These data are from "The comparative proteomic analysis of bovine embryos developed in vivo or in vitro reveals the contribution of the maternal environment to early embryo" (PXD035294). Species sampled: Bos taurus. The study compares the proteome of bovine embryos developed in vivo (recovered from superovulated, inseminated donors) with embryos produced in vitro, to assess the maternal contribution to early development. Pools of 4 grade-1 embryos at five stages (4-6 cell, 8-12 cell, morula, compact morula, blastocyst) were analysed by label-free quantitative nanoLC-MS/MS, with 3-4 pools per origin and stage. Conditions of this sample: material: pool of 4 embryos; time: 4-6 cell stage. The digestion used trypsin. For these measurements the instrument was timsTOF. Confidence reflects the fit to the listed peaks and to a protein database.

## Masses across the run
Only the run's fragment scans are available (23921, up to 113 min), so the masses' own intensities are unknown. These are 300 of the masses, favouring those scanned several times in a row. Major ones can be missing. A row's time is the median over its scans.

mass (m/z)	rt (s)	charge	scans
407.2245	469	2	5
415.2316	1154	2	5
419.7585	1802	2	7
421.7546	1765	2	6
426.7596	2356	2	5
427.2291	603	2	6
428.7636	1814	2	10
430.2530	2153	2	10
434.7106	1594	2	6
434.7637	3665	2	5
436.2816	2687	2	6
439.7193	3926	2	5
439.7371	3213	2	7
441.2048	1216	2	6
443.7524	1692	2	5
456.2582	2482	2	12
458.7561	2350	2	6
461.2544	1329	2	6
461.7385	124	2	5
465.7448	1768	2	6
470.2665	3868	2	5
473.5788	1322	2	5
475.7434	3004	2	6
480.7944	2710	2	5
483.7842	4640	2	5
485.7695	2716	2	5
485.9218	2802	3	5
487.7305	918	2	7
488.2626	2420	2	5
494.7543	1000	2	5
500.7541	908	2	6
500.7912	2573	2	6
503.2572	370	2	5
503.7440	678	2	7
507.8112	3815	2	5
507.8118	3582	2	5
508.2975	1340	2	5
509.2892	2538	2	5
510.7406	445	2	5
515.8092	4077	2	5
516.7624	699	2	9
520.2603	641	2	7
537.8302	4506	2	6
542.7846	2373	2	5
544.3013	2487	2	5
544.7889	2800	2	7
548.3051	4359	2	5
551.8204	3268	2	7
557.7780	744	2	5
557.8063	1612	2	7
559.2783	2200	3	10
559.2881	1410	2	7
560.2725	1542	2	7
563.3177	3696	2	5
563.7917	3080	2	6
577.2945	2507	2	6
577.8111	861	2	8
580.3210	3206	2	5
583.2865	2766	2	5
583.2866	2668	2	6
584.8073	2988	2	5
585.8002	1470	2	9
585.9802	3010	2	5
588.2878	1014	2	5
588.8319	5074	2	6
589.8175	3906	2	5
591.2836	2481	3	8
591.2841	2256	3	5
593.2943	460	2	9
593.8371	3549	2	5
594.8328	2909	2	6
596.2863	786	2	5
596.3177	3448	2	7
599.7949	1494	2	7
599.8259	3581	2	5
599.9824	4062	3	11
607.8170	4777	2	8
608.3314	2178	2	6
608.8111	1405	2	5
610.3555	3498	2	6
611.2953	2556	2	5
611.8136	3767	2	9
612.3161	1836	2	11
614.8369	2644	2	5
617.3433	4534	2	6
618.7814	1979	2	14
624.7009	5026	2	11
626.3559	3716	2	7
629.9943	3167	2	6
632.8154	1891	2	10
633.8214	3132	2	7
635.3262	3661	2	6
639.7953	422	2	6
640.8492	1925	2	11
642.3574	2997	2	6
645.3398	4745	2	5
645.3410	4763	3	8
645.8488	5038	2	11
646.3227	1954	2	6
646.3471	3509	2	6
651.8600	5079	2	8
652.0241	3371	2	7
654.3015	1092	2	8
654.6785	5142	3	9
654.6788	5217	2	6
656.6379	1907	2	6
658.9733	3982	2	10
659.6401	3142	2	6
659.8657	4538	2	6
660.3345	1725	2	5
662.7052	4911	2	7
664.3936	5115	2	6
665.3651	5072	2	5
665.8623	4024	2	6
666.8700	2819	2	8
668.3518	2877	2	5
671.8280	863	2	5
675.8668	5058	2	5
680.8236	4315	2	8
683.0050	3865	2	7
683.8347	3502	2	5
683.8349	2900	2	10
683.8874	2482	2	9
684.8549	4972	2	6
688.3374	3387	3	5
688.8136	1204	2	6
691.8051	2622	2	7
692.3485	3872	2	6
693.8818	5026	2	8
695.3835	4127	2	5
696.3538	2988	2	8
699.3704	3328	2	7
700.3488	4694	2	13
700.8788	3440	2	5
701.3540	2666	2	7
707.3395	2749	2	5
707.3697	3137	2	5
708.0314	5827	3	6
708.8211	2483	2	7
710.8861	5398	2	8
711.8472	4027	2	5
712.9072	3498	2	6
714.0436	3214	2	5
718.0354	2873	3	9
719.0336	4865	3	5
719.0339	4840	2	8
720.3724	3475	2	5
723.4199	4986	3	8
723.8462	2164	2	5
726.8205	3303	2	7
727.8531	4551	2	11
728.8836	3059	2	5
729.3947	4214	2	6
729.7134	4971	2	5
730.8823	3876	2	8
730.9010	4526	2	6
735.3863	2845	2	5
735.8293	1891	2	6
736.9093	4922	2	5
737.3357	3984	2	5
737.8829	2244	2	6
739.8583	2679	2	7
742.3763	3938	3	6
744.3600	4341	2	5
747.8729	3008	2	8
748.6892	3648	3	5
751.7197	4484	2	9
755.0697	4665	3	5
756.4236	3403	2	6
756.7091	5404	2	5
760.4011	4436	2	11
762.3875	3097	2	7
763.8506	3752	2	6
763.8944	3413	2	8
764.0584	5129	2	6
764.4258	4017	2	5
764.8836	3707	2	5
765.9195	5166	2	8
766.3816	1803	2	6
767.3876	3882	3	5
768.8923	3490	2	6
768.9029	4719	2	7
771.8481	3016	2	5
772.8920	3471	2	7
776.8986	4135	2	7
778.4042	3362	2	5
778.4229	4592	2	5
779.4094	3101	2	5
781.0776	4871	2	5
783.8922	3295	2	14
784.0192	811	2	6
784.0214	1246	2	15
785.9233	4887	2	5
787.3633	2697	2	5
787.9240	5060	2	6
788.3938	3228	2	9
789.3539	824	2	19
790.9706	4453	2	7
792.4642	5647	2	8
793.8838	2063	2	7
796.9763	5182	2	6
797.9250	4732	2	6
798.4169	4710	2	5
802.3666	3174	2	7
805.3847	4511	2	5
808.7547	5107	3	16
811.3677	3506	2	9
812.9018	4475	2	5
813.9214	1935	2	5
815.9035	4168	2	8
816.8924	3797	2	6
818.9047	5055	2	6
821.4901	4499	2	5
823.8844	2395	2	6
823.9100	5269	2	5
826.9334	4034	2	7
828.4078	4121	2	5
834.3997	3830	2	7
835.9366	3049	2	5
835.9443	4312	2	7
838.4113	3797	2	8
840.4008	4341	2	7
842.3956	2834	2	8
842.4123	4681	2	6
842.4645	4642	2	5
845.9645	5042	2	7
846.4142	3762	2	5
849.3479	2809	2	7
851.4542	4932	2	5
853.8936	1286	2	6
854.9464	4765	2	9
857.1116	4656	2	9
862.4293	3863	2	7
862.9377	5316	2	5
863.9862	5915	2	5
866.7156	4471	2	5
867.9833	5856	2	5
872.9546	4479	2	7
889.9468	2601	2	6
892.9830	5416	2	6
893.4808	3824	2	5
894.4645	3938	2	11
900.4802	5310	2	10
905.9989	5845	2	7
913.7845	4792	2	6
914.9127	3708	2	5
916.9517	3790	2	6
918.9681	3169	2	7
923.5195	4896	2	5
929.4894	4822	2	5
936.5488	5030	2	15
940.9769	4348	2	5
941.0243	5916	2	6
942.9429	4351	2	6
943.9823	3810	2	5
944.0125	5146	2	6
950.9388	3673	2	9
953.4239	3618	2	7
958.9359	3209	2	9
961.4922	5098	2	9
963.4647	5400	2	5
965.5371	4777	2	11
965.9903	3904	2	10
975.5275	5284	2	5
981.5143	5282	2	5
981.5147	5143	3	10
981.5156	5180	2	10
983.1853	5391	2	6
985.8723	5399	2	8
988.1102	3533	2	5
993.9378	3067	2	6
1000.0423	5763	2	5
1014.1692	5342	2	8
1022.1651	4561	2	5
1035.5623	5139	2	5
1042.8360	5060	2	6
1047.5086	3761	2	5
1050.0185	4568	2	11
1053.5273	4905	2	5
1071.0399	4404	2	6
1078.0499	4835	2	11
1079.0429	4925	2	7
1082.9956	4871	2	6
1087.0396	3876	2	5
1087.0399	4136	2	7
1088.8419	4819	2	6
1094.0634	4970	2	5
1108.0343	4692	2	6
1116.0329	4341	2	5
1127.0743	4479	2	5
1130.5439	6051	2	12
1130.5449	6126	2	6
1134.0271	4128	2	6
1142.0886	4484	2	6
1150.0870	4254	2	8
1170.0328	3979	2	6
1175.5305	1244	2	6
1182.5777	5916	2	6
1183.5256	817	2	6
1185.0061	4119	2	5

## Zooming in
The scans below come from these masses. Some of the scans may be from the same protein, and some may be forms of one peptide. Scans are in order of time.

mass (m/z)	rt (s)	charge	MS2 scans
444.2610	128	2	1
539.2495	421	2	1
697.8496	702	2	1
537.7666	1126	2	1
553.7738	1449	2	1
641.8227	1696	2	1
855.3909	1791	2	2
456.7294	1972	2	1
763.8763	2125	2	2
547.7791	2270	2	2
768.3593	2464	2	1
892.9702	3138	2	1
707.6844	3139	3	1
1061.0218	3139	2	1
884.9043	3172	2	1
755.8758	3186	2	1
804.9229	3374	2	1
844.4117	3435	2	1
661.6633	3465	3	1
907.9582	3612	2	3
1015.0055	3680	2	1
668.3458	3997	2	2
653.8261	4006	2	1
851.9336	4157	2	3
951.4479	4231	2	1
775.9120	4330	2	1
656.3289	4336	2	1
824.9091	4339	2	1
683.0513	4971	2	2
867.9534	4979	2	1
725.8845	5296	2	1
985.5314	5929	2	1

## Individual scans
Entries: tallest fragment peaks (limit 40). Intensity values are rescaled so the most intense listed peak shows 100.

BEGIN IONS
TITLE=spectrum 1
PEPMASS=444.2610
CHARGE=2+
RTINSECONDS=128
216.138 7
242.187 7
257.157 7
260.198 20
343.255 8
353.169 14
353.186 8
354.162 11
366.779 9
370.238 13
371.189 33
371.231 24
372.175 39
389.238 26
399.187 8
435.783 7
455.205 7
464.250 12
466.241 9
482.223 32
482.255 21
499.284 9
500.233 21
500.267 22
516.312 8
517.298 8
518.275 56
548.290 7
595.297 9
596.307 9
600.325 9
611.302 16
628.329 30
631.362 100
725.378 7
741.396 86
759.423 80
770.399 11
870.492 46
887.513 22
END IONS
What it could be:
* KQIEELK (secure)
Source protein: Ubiquitin carboxyl-terminal hydrolase isozyme L1 (UCHL1, P23356)
Labelled peaks:
242.187  y2-H2O+
257.157  b2+
260.198  y2+
354.162  int. IEE-H2O
370.238  b3+
371.189  int. QIE
371.231  y3-H2O+
372.175  int. IEE
389.238  y3+
482.255  b4-NH3+
499.284  b4+
500.233  int. QIEE
500.267  y4-H2O+
518.275  y4+
611.302  b5-NH3+
628.329  b5+
631.362  y5+
741.396  b6+
759.423  y6+
887.513  parent+

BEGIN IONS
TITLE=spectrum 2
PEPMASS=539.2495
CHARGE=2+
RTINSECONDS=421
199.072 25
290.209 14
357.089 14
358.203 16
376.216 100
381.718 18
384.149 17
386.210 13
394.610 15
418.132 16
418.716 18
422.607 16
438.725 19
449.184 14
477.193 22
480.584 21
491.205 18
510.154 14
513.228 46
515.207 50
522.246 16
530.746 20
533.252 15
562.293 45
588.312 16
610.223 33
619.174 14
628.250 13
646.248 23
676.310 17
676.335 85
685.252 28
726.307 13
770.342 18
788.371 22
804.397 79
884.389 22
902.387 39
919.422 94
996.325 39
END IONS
What it could be:
* GTDQNWTQK (secure)
Source protein: Unconventional myosin-Vb (MYO5B, A0A3Q1MKF2)
Labelled peaks:
358.203  y3-H2O+
376.216  y3+
384.149  b4-H2O+
562.293  y4+
676.335  y5+
685.252  b6-NH3+
804.397  y6+
902.387  y7-NH3+
919.422  y7+

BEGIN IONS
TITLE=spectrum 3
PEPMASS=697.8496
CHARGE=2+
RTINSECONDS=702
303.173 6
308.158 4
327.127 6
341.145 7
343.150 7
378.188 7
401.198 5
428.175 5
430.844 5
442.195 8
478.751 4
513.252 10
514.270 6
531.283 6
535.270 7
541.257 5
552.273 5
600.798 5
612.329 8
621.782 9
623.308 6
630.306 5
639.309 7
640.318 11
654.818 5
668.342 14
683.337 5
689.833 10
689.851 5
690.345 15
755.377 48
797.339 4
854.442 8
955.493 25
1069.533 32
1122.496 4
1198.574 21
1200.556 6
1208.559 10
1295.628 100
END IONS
What it could be:
* VPENTVSHEVQR (secure)
Source protein: Cadherin 3 (CDH3, A0AAA9T6Z9)
Labelled peaks:
303.173  y2+
308.158  b3-H2O+
341.145  int. PEN
378.188  y6++
531.283  y4+
535.270  y9++
541.257  b5+
612.329  a6+
623.308  b6-NH3+
639.309  y11-H2O++
640.318  b6+
668.342  y5+
755.377  y6+
854.442  y7+
955.493  y8+
1069.533  y9+
1198.574  y10+
1295.628  y11+

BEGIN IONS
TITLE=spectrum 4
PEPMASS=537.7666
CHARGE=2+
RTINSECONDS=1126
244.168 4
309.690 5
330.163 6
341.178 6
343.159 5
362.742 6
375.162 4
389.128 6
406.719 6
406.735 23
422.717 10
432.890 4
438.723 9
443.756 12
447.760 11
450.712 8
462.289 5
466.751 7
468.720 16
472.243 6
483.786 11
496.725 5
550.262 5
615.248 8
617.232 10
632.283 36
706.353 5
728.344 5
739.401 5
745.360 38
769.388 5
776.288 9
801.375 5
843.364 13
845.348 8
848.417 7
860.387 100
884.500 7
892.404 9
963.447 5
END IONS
What it could be:
* TIDLC(cam)NNPK (secure)
Source protein: UDP-glucose ceramide glucosyltransferase-like 1 (UGGT2, A0AAA9RVW3)
Labelled peaks:
244.168  y2+
330.163  b3+
341.178  y3-NH3+
472.243  y4+
615.248  y5-NH3+
632.283  y5+
728.344  y6-NH3+
745.360  y6+
843.364  y7-NH3+
860.387  y7+

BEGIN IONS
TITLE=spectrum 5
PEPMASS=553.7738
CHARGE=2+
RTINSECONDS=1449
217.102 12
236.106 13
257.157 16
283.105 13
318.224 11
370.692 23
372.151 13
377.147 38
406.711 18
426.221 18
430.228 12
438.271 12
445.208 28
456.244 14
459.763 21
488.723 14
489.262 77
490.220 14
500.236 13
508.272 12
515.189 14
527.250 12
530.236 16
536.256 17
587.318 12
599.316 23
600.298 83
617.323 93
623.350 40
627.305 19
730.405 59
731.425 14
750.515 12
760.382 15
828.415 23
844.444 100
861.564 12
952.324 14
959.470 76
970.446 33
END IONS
What it could be:
* FDNIQGDAVK (secure)
Source protein: Trafficking protein particle complex subunit 12 (TRAPPC12, A6QLC8)
Labelled peaks:
372.151  int. QGDA
377.147  b3+
489.262  y5+
490.220  b4+
599.316  y6-H2O+
600.298  y6-NH3+
617.323  y6+
730.405  y7+
844.444  y8+
959.470  y9+

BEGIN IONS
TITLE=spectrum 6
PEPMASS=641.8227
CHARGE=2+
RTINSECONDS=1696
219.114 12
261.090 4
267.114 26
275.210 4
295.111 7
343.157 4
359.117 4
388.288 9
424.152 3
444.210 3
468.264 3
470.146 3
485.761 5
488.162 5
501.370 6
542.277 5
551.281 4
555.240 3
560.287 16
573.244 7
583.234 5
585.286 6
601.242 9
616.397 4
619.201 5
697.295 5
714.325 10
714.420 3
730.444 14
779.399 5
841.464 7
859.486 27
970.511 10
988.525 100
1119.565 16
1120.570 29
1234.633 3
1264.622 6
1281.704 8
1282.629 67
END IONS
What it could be:
* YMEENDLLKK (secure)
Source protein: B-cell receptor-associated protein (BCAP31, Q5E9F1)
Labelled peaks:
261.090  int. ME
267.114  a2+
275.210  y2+
295.111  b2+
343.157  int. NDL
359.117  int. END
388.288  y3+
424.152  b3+
485.761  y8-H2O++
488.162  int. EEND
501.370  y4+
551.281  y9-H2O++
560.287  y9++
616.397  y5+
730.444  y6+
841.464  y7-H2O+
859.486  y7+
970.511  y8-H2O+
988.525  y8+
1119.565  y9+
1282.629  parent+

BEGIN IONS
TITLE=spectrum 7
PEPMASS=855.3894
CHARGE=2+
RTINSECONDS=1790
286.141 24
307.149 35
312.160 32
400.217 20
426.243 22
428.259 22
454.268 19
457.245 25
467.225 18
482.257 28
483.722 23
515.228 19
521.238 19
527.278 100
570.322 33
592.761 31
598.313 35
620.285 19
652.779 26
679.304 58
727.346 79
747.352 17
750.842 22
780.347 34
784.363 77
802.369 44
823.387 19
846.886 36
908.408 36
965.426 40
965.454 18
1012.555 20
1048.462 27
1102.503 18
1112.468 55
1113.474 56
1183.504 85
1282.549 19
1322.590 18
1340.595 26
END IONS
What it could be:
* AADIGVAM(ox)GQTGTDVC(cam)K (secure)
Source protein: Calcium-transporting ATPase type 2C member 1 (ATP2C1, P57709)
Labelled peaks:
307.149  y2+
521.238  y4+
527.278  b6+
570.322  a7+
598.313  b7+
679.304  y6+
727.346  b8-H2O+
780.347  y7+
784.363  y15++
802.369  b9+
823.387  parent-CH4SO++
846.886  parent-NH3++
908.408  y8+
965.426  y9+
1048.462  y10-CH4SO+
1112.468  y10+
1113.474  y10+ 13C
1183.504  y11+
1282.549  y12+
1322.590  y13-NH3+

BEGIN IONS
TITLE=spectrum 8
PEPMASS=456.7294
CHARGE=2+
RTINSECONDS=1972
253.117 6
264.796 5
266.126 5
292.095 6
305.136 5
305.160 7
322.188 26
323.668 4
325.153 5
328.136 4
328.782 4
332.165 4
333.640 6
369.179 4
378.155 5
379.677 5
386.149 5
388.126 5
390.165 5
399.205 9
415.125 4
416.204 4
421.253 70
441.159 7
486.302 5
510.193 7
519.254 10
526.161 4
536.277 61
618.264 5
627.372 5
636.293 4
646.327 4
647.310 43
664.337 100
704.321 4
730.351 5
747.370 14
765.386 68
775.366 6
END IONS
What it could be:
* FTQDVFR (secure)
Source protein: Cadherin 3 (CDH3, A0AAA9T6Z9)
Labelled peaks:
305.160  y2-NH3+
322.188  y2+
323.668  y5-H2O++
421.253  y3+
519.254  y4-NH3+
536.277  y4+
646.327  y5-H2O+
647.310  y5-NH3+
664.337  y5+
747.370  y6-H2O+
765.386  y6+

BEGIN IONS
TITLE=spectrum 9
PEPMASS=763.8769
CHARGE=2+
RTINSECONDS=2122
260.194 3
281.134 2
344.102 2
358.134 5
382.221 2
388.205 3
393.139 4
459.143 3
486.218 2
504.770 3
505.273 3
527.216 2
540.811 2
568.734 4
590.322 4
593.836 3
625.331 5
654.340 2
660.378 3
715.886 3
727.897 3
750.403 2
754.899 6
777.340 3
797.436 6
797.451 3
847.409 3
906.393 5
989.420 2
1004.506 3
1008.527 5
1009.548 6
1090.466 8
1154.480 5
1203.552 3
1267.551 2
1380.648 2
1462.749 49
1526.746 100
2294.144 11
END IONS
What it could be:
* YDNLRDEM(ox)TILK (probable)
Source protein: Unconventional myosin-Vb (MYO5B, A0A3Q1MKF2)
Labelled peaks:
260.194  y2+
393.139  b3+
527.216  b8++
568.734  b9-H2O++
750.403  y6+
777.340  b6+
847.409  y7-H2O+
906.393  b7+
1004.506  y8-NH3+
1154.480  b9+
1203.552  b10-CH4SO+
1267.551  b10+
1380.648  b11+
1526.746  parent+

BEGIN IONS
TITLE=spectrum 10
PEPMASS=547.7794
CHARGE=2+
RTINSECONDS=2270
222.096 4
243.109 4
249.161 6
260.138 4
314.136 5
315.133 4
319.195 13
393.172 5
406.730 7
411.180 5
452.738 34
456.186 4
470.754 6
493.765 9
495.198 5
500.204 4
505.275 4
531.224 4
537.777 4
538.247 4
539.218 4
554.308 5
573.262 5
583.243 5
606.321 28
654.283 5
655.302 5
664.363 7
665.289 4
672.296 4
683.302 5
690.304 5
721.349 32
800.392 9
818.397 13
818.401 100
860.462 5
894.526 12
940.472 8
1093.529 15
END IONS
What it could be:
* LYPDTWTAK (secure)
Source protein: NADH dehydrogenase [ubiquinone] 1 alpha subcomplex assembly factor 4 (NDUFAF4, A4FUH5)
Labelled peaks:
249.161  a2+
319.195  y3+
505.275  y4+
606.321  y5+
672.296  int. PDTWTA
721.349  y6+
800.392  y7-H2O+
818.401  y7+

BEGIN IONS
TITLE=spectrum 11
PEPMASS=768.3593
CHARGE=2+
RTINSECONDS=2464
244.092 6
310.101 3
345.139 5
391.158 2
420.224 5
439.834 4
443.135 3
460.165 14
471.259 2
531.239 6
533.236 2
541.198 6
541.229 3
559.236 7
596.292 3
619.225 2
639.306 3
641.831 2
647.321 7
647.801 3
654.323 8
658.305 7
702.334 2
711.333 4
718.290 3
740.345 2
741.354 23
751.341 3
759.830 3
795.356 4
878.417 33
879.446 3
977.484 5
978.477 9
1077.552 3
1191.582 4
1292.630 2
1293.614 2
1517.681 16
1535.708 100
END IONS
What it could be:
* NETDVVHSSFC(cam)LK (secure)
Source protein: NACHT domain-containing protein (A0A3Q1MRD1)
Labelled peaks:
244.092  b2+
345.139  b3+
420.224  y3+
443.135  b4-NH3+
460.165  b4+
531.239  a5+
541.229  b5-H2O+
559.236  b5+
596.292  y10++
654.323  y5+
658.305  b6+
702.334  y12-H2O++
711.333  y12++
741.354  y6+
795.356  b7+
878.417  y7+
977.484  y8+
1191.582  y10+
1292.630  y11+
1535.708  parent+

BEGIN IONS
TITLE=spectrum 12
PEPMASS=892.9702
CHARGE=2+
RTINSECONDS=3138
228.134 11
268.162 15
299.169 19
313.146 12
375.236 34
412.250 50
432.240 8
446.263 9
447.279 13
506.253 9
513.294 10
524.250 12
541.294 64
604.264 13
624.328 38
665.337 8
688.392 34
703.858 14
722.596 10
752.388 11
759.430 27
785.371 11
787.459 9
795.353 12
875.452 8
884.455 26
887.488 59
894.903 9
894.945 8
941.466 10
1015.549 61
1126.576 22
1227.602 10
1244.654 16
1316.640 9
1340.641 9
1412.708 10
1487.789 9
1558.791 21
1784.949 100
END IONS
What it could be:
* VQALETQQQAELASLR (secure)
Source protein: Angiopoietin 4 (ANGPT4, F6R6V3)
Labelled peaks:
228.134  b2+
299.169  b3+
375.236  y3+
412.250  b4+
446.263  y4+
541.294  b5+
624.328  b6-H2O+
688.392  y6+
752.388  b7-H2O+
759.430  y7+
884.455  parent-NH3++
887.488  y8+
1015.549  y9+
1126.576  y10-NH3+
1227.602  y11-NH3+
1244.654  y11+

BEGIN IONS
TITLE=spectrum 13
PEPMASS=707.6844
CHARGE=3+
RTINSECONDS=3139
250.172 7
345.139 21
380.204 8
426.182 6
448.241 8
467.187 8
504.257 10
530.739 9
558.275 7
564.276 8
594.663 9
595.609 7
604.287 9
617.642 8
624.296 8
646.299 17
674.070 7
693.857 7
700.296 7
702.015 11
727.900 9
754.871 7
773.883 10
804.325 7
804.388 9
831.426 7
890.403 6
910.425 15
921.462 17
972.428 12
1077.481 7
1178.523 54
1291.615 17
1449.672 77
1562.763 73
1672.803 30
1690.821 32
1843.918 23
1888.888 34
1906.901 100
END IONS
What it could be:
* TLSEQLSAITSTHTM(ox)EVEK (secure)
Source protein: Unconventional myosin-Vb (MYO5B, A0A3Q1MKF2)
Labelled peaks:
345.139  int. SEQ
504.257  y4+
530.739  y9-NH3++
646.299  y11++
702.015  parent-NH3+++
910.425  y16++
972.428  y8-H2O+
1077.481  y9+
1178.523  y10+
1291.615  y11+
1449.672  y13+
1562.763  y14+
1672.803  y15-H2O+
1690.821  y15+
1888.888  y17-H2O+
1906.901  y17+

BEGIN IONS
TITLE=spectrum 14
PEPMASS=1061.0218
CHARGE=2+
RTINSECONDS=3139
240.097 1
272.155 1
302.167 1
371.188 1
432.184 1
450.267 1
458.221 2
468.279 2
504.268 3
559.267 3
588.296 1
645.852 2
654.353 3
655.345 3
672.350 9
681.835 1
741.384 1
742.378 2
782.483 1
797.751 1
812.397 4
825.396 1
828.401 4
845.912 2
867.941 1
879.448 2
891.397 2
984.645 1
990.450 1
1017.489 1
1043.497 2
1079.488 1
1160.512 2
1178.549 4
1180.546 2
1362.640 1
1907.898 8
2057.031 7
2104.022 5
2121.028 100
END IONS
What it could be:
* TLSEQLSAITSTHTM(ox)EVEK (probable)
Source protein: Unconventional myosin-Vb (MYO5B, A0A3Q1MKF2)
Labelled peaks:
302.167  b3+
504.268  y4+
559.267  b5+
654.353  b6-H2O+
672.350  b6+
681.835  y12++
741.384  b7-H2O+
812.397  b8-H2O+
845.912  y15++
990.450  y8+
1160.512  y10-H2O+
1178.549  y10+
1362.640  y12+
2121.028  parent+

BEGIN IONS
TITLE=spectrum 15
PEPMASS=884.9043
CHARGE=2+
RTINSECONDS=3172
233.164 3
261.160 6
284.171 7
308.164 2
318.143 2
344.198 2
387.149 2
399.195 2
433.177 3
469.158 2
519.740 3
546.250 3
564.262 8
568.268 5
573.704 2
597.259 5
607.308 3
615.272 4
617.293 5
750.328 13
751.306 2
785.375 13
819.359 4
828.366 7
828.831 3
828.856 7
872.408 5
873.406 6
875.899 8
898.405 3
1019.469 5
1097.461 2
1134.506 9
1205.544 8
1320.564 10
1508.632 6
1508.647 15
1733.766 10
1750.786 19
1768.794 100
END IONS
What it could be:
* IFTSDADFSGITDDHK (secure)
Source protein: Endopin 2 (SERPINA3-7, Q3SZQ8)
Labelled peaks:
233.164  a2+
261.160  b2+
284.171  y2+
344.198  b3-H2O+
399.195  y3+
546.250  b5-H2O+
564.262  b5+
597.259  y5-H2O+
615.272  y5+
617.293  b6-H2O+
750.328  b7+
785.375  y7+
819.359  y15-H2O++
828.366  y15++
872.408  y8+
875.899  parent-H2O++
1019.469  y9+
1134.506  y10+
1205.544  y11+
1320.564  y12+
1508.647  y14+
1768.794  parent+

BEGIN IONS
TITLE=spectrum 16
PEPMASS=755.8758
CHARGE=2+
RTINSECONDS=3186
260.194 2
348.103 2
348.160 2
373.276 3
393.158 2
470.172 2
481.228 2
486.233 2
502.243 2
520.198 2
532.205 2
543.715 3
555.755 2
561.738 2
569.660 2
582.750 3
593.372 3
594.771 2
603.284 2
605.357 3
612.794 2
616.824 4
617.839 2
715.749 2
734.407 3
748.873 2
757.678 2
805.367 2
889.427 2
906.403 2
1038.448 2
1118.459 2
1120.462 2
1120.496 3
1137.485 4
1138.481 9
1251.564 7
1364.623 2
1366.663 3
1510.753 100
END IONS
Against scan 9, the neutral mass is about 16.00 Da lighter. Shared peaks include that scan's b7+ and y2+. Shifted by that mass: scan 9's b9+ to 1138.481, b10+ to 1251.564, y6+ to 734.407.
What it could be:
* YDNLRDEMTILK (probable)
Source protein: Unconventional myosin-Vb (MYO5B, A0A3Q1MKF2)
Labelled peaks:
260.194  y2+
373.276  y3+
734.407  y6+
906.403  b7+
1120.462  b9-H2O+
1138.481  b9+
1251.564  b10+
1510.753  parent+

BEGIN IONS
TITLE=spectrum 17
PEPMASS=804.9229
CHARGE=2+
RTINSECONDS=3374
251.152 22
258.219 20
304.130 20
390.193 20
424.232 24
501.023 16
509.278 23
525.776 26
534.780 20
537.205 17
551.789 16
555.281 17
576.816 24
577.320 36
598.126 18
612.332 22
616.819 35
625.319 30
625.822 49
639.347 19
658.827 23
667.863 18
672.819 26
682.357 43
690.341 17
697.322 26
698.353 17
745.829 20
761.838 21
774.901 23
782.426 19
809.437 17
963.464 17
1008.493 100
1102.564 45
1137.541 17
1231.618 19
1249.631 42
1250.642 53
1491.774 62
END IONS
What it could be:
* IQKPVSSTSSSFLEV (uncertain)
Source protein: Calcium-transporting ATPase type 2C member 1 (ATP2C1, P57709), if the peptide is right
Labelled peaks:
551.789  b11++
625.319  b12++
1102.564  b11+
1231.618  b12-H2O+
1249.631  b12+
1250.642  b12+ 13C

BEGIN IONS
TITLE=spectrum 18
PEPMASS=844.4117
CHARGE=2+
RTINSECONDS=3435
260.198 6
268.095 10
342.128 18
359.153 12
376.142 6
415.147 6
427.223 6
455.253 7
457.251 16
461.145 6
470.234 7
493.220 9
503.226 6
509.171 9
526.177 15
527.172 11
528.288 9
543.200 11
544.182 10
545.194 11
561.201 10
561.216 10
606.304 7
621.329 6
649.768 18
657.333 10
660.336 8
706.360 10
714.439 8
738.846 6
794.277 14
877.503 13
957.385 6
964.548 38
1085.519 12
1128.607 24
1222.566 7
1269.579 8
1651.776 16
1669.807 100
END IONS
What it could be:
* QTESDYSYNNLILK (probable)
Source protein: UDP-glucose ceramide glucosyltransferase-like 1 (UGGT2, A0AAA9RVW3)
Labelled peaks:
260.198  y2+
342.128  b3-NH3+
359.153  b3+
543.200  b5-H2O+
544.182  b5-NH3+
561.216  b5+
714.439  y6+
794.277  b7-NH3+
877.503  y7+
964.548  y8+

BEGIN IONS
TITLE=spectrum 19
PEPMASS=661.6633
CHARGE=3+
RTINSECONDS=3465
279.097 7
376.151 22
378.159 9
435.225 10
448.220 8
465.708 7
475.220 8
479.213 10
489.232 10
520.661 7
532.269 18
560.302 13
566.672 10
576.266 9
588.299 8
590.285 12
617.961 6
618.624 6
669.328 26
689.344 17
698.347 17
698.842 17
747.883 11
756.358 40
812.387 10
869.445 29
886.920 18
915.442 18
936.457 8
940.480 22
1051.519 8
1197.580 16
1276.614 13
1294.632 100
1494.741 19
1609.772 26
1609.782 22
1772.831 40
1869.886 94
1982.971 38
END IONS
What it could be:
* LPYDVTPEQALSHEEVR (secure)
Source protein: Ras GTPase-activating-like protein IQGAP1 (IQGAP1, A0A3Q1MIB0)
Labelled peaks:
279.097  int. YD
376.151  int. PYD
435.225  y7++
479.213  int. YDVT
489.232  b4+
532.269  y4+
560.302  a5+
576.266  int. PYDVT
588.299  b5+
590.285  y10-H2O++
669.328  y5+
689.344  b6+
698.347  y12++
747.883  y13++
756.358  y6+
869.445  y7+
886.920  y15++
915.442  b8+
940.480  y8+
1051.519  y9-NH3+
1197.580  y10+
1276.614  y11-H2O+
1294.632  y11+
1494.741  y13+
1609.782  y14+
1772.831  y15+
1869.886  y16+
1982.971  parent+

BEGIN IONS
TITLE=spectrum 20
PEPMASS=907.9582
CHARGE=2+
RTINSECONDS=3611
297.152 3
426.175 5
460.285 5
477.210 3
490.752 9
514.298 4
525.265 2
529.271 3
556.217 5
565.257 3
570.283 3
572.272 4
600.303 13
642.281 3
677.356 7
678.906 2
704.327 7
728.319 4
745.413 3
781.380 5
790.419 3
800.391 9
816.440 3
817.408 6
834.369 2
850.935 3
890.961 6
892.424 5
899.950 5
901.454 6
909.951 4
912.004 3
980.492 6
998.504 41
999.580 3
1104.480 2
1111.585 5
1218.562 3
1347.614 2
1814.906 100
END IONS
What it could be:
* GGNSQFLLPSHYPEIR (probable)
Source protein: sn-1-specific diacylglycerol lipase ABHD11 (ABHD11, Q3SZ73)
Labelled peaks:
426.175  b5-H2O+
477.210  int. NSQF
490.752  y8-H2O++
514.298  y4+
677.356  y5+
704.327  b7+
800.391  b8-NH3+
817.408  b8+
850.935  y14++
901.454  y7+
980.492  y8-H2O+
998.504  y8+
1111.585  y9+
1814.906  parent+

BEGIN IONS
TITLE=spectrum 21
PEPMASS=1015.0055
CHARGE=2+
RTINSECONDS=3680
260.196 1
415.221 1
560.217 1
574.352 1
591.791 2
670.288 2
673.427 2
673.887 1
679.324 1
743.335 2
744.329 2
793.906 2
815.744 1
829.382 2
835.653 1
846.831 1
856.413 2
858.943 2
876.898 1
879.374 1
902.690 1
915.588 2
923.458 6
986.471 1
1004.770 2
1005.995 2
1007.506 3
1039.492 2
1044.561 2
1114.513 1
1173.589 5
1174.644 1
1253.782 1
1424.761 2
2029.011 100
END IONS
What it could be:
* IAEEYHLEQQDVNSLLK (probable)
Source protein: NADH dehydrogenase [ubiquinone] 1 alpha subcomplex assembly factor 4 (NDUFAF4, A4FUH5)
Labelled peaks:
260.196  y2+
574.352  y5+
670.288  b11-NH3++
673.427  y6+
743.335  b6+
793.906  y13++
856.413  b7+
876.898  b15-NH3++
1005.995  parent-H2O++
1044.561  y9+
1173.589  y10+
2029.011  parent+

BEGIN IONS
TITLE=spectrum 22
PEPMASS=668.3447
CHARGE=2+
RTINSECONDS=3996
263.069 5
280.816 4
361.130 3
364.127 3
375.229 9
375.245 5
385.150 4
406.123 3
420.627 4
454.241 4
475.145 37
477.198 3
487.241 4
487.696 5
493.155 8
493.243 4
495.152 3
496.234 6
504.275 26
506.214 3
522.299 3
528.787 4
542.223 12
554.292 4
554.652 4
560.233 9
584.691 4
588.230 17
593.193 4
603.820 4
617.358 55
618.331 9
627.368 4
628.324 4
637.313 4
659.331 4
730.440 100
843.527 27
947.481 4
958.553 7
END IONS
What it could be:
* ETM(ox)DILLEISR (secure)
Source protein: Mitotic spindle organizing protein 1 (MZT1, A0A3Q1MSY2)
Labelled peaks:
263.069  int. M(ox)D
375.229  y3+
475.145  b4-H2O+
477.198  int. TM(ox)DI
487.241  y4-NH3+
493.155  b4+
504.275  y4+
588.230  b5-H2O+
603.820  y10++
617.358  y5+
659.331  parent-H2O++
730.440  y6+
843.527  y7+
958.553  y8+

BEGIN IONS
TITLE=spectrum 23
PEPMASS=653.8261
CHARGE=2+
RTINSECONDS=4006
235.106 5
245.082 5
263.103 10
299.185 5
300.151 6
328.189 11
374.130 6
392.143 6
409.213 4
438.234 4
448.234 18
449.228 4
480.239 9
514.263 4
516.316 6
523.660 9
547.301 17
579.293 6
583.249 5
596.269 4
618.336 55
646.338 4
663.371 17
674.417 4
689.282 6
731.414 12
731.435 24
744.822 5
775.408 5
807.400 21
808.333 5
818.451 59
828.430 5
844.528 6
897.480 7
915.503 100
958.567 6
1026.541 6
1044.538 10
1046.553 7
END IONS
What it could be:
* FDEPSLAVLC(cam)R (secure)
Source protein: NACHT, LRR and PYD domains-containing protein 9 (NLRP9, Q288C4)
Labelled peaks:
235.106  a2+
263.103  b2+
374.130  b3-H2O+
392.143  b3+
448.234  y3+
514.263  y9-NH3++
547.301  y4+
618.336  y5+
731.414  y6+
818.451  y7+
897.480  y8-H2O+
915.503  y8+
1026.541  y9-H2O+
1044.538  y9+

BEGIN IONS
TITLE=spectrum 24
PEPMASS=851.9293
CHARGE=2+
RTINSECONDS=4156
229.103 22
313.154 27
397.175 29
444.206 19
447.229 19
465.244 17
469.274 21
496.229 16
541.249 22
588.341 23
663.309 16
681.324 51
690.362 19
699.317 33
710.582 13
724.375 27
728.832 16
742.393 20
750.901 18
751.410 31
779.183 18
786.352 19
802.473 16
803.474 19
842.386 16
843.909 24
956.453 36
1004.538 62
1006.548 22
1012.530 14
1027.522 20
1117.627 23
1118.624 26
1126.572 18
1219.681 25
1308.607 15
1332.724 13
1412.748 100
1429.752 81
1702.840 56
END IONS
What it could be:
* DSAPNTLSDLTTQALR (secure)
Source protein: Pantetheinase (VNN1, Q58CQ9)
Labelled peaks:
588.341  y5+
681.324  b7-H2O+
699.317  b7+
742.393  y14-NH3++
750.901  y14++
786.352  b8+
802.473  y7+
1004.538  y9+
1117.627  y10+
1118.624  y10+ 13C
1332.724  y12+
1412.748  y13-NH3+
1429.752  y13+
1702.840  parent+

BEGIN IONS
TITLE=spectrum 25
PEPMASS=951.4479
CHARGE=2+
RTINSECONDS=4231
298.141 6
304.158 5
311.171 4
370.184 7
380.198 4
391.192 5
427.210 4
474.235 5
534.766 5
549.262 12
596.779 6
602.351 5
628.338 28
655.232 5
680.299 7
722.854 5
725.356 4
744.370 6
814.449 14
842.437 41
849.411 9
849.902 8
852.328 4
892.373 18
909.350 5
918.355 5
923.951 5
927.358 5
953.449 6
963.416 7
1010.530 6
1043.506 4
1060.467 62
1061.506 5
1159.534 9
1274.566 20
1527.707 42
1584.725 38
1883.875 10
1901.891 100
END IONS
What it could be:
* GFIGPGVDVPAPDMSTGER (secure)
Source protein: Glutamate dehydrogenase 1, mitochondrial (GLUD1, P00366)
Labelled peaks:
304.158  y2+
311.171  int. GPGV
549.262  y5+
628.338  b7+
680.299  y6+
725.356  b8-H2O+
842.437  b9+
849.411  y17++
892.373  y8+
963.416  y9+
1010.530  b11+
1060.467  y10+
1159.534  y11+
1274.566  y12+
1527.707  y15+
1584.725  y16+
1901.891  parent+

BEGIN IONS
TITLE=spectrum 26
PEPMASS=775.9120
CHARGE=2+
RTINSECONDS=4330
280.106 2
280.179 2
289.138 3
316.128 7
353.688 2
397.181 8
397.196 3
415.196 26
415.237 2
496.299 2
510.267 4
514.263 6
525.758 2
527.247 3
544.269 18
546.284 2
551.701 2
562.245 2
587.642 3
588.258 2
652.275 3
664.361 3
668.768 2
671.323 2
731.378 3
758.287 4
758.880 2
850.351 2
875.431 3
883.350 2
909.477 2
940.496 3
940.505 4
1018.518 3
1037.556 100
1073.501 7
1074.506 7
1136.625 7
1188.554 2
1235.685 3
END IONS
What it could be:
* EWVVPPISVPENGK (probable)
Source protein: Cadherin 3 (CDH3, A0AAA9T6Z9)
Labelled peaks:
316.128  b2+
397.181  b3-H2O+
415.196  b3+
514.263  b4+
527.247  y5-NH3+
544.269  y5+
940.505  y9+
1037.556  y10+
1136.625  y11+
1235.685  y12+

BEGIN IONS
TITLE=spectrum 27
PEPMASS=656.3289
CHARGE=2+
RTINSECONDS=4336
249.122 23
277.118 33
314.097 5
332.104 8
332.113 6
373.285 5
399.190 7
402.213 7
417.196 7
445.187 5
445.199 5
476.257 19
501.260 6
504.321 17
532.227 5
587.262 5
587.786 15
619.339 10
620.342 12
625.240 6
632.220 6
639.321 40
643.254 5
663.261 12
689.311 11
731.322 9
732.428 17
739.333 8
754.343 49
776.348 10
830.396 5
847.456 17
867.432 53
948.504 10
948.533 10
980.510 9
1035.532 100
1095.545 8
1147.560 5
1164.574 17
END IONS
What it could be:
* FESTDLDMLIK (secure)
Source protein: Nucleobindin 2 (NUCB2, F6Q8A8)
Labelled peaks:
249.122  a2+
277.118  b2+
373.285  y3+
417.196  int. STDL
504.321  y4+
619.339  y5+
732.428  y6+
847.456  y7+
948.504  y8+
1035.532  y9+
1147.560  y10-NH3+
1164.574  y10+
Likely interfering peptide: SEDLLDYGPFR [z=2] - y4+ 476.257, y5+ 639.321, y7+ 867.432, y8+ 980.510, y9+ 1095.545

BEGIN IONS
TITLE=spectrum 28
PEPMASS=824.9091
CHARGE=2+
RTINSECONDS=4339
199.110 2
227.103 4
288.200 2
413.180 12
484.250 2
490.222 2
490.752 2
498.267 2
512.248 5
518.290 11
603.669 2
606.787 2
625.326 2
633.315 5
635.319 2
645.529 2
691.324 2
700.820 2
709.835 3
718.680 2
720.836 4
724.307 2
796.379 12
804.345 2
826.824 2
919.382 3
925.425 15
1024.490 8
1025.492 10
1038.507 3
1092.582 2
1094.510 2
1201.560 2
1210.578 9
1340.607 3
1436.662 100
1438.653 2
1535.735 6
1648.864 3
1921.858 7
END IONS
What it could be:
* IVPEWVEYDTEIR (secure)
Source protein: UDP-glucose ceramide glucosyltransferase-like 1 (UGGT2, A0AAA9RVW3)
Labelled peaks:
227.103  int. PE
288.200  y2+
413.180  int. PEW
512.248  int. VPEW
518.290  y4+
625.326  b5+
633.315  y5+
709.835  y11-H2O++
796.379  y6+
925.425  y7+
1024.490  y8+
1210.578  y9+
1436.662  y11+
1535.735  y12+

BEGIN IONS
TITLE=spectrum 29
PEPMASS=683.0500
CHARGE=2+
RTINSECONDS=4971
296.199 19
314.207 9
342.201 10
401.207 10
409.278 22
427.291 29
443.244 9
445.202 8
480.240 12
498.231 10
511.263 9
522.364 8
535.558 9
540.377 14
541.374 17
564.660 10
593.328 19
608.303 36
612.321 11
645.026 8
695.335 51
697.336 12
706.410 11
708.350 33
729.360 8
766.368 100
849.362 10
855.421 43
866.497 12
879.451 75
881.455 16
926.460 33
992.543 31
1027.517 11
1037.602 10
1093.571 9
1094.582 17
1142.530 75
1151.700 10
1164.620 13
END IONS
What it could be: no reliable match

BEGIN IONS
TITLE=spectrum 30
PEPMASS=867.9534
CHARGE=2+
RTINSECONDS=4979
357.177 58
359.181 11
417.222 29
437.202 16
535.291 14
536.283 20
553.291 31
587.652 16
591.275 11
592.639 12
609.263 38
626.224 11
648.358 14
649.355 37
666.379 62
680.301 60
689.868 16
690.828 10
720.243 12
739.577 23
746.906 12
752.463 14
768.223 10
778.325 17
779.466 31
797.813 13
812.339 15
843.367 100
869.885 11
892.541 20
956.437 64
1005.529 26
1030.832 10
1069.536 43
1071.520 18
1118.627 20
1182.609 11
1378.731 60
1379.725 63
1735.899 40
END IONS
What it could be:
* ENLPVIILYAEM(ox)GTR (secure)
Source protein: UDP-glucose ceramide glucosyltransferase-like 1 (UGGT2, A0AAA9RVW3)
Labelled peaks:
357.177  b3+
437.202  b4-NH3+
535.291  b5-H2O+
553.291  b5+
609.263  y5+
649.355  b6-NH3+
666.379  b6+
680.301  y6+
689.868  y12++
779.466  b7+
843.367  y7+
892.541  b8+
956.437  y8+
1005.529  y9-CH4SO+
1069.536  y9+
1182.609  y10+
1378.731  y12+
1379.725  y12+ 13C

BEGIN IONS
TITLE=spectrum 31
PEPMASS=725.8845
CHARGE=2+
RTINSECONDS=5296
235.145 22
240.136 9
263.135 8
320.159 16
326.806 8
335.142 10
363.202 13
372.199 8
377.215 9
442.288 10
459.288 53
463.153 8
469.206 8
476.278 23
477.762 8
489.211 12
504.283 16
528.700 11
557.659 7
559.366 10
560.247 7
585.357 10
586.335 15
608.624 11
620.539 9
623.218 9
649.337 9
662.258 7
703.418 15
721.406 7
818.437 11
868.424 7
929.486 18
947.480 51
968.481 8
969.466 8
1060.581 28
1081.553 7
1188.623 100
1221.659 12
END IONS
What it could be:
* YVGALEDMLQALK (secure)
Source protein: Vesicle transport protein USE1 (USE1, F6QDZ3)
Labelled peaks:
235.145  a2+
263.135  b2+
320.159  b3+
459.288  y4+
504.283  b5+
703.418  y6+
818.437  y7+
929.486  y8-H2O+
947.480  y8+
1060.581  y9+
1188.623  y11+

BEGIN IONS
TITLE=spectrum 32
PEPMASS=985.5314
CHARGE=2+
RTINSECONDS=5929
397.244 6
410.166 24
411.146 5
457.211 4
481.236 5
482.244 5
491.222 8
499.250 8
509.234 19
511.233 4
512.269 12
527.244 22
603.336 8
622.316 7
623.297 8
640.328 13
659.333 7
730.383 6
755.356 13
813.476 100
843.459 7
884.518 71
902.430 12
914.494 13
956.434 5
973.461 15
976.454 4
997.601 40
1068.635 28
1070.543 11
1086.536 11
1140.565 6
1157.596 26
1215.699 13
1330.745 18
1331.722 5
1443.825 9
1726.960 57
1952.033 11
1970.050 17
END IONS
What it could be:
* ENPSVIDFALAPITDLVR (secure)
Source protein: Complement component C6 (C6, Q29RU4)
Labelled peaks:
397.244  int. PSVI
410.166  b4-H2O+
411.146  b4-NH3+
499.250  a5+
509.234  b5-H2O+
512.269  int. PSVID
527.244  b5+
603.336  y5+
622.316  b6-H2O+
623.297  b6-NH3+
640.328  b6+
659.333  int. PSVIDF
755.356  b7+
813.476  y7+
884.518  y8+
902.430  b8+
956.434  b9-NH3+
973.461  b9+
997.601  y9+
1068.635  y10+
1086.536  b10+
1140.565  b11-NH3+
1157.596  b11+
1215.699  y11+
1330.745  y12+
1443.825  y13+
1726.960  y16+
1970.050  parent+

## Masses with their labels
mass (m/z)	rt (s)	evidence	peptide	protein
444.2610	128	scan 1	KQIEELK	UCHL1
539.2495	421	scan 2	GTDQNWTQK	MYO5B
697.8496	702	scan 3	VPENTVSHEVQR	CDH3
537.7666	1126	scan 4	TIDLC(cam)NNPK	UGGT2
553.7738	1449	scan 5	FDNIQGDAVK	TRAPPC12
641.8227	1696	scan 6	YMEENDLLKK	BCAP31
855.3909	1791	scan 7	AADIGVAM(ox)GQTGTDVC(cam)K	ATP2C1
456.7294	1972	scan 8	FTQDVFR	CDH3
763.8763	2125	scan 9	YDNLRDEM(ox)TILK	MYO5B
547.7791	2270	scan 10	LYPDTWTAK	NDUFAF4
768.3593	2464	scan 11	NETDVVHSSFC(cam)LK	NACHT domain-containing protein (A0A3Q1MRD1)
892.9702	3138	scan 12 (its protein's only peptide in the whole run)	VQALETQQQAELASLR	ANGPT4 (rests on one peptide)
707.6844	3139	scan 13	TLSEQLSAITSTHTM(ox)EVEK	MYO5B
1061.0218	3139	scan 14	TLSEQLSAITSTHTM(ox)EVEK	MYO5B
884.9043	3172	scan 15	IFTSDADFSGITDDHK	SERPINA3-7
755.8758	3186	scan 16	YDNLRDEMTILK	MYO5B
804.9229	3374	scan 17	IQKPVSSTSSSFLEV (uncertain)	ATP2C1, if the peptide is right
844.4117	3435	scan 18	QTESDYSYNNLILK	UGGT2
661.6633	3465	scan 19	LPYDVTPEQALSHEEVR	IQGAP1
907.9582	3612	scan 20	GGNSQFLLPSHYPEIR	ABHD11
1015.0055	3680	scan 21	IAEEYHLEQQDVNSLLK	NDUFAF4
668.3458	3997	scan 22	ETM(ox)DILLEISR	MZT1
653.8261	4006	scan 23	FDEPSLAVLC(cam)R	NLRP9
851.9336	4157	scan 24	DSAPNTLSDLTTQALR	VNN1
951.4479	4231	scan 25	GFIGPGVDVPAPDMSTGER	GLUD1
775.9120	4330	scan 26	EWVVPPISVPENGK	CDH3
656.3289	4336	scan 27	FESTDLDMLIK	NUCB2
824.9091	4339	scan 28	IVPEWVEYDTEIR	UGGT2
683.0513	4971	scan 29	not assigned	-
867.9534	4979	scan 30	ENLPVIILYAEM(ox)GTR	UGGT2
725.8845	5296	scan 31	YVGALEDMLQALK	USE1
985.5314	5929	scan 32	ENPSVIDFALAPITDLVR	C6

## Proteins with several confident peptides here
- Scans 2, 9, 13, 14 and 16: 3 peptides of Unconventional myosin-Vb (MYO5B, A0A3Q1MKF2). These scans cover residues 519-527, 939-957 and 1078-1089 of its 1846 residues.
- Scans 3, 8 and 26: 3 peptides of Cadherin 3 (CDH3, A0AAA9T6Z9). These scans cover residues 158-171, 265-271 and 387-398 of its 879 residues.
- Scans 4, 18, 28 and 30: 4 peptides of UDP-glucose ceramide glucosyltransferase-like 1 (UGGT2, A0AAA9RVW3). These scans cover residues 77-90, 177-191, 1465-1473 and 1485-1497 of its 1517 residues.
- Scans 10 and 21: 2 peptides of NADH dehydrogenase [ubiquinone] 1 alpha subcomplex assembly factor 4 (NDUFAF4, A4FUH5). These scans cover residues 128-136 and 138-154 of its 175 residues.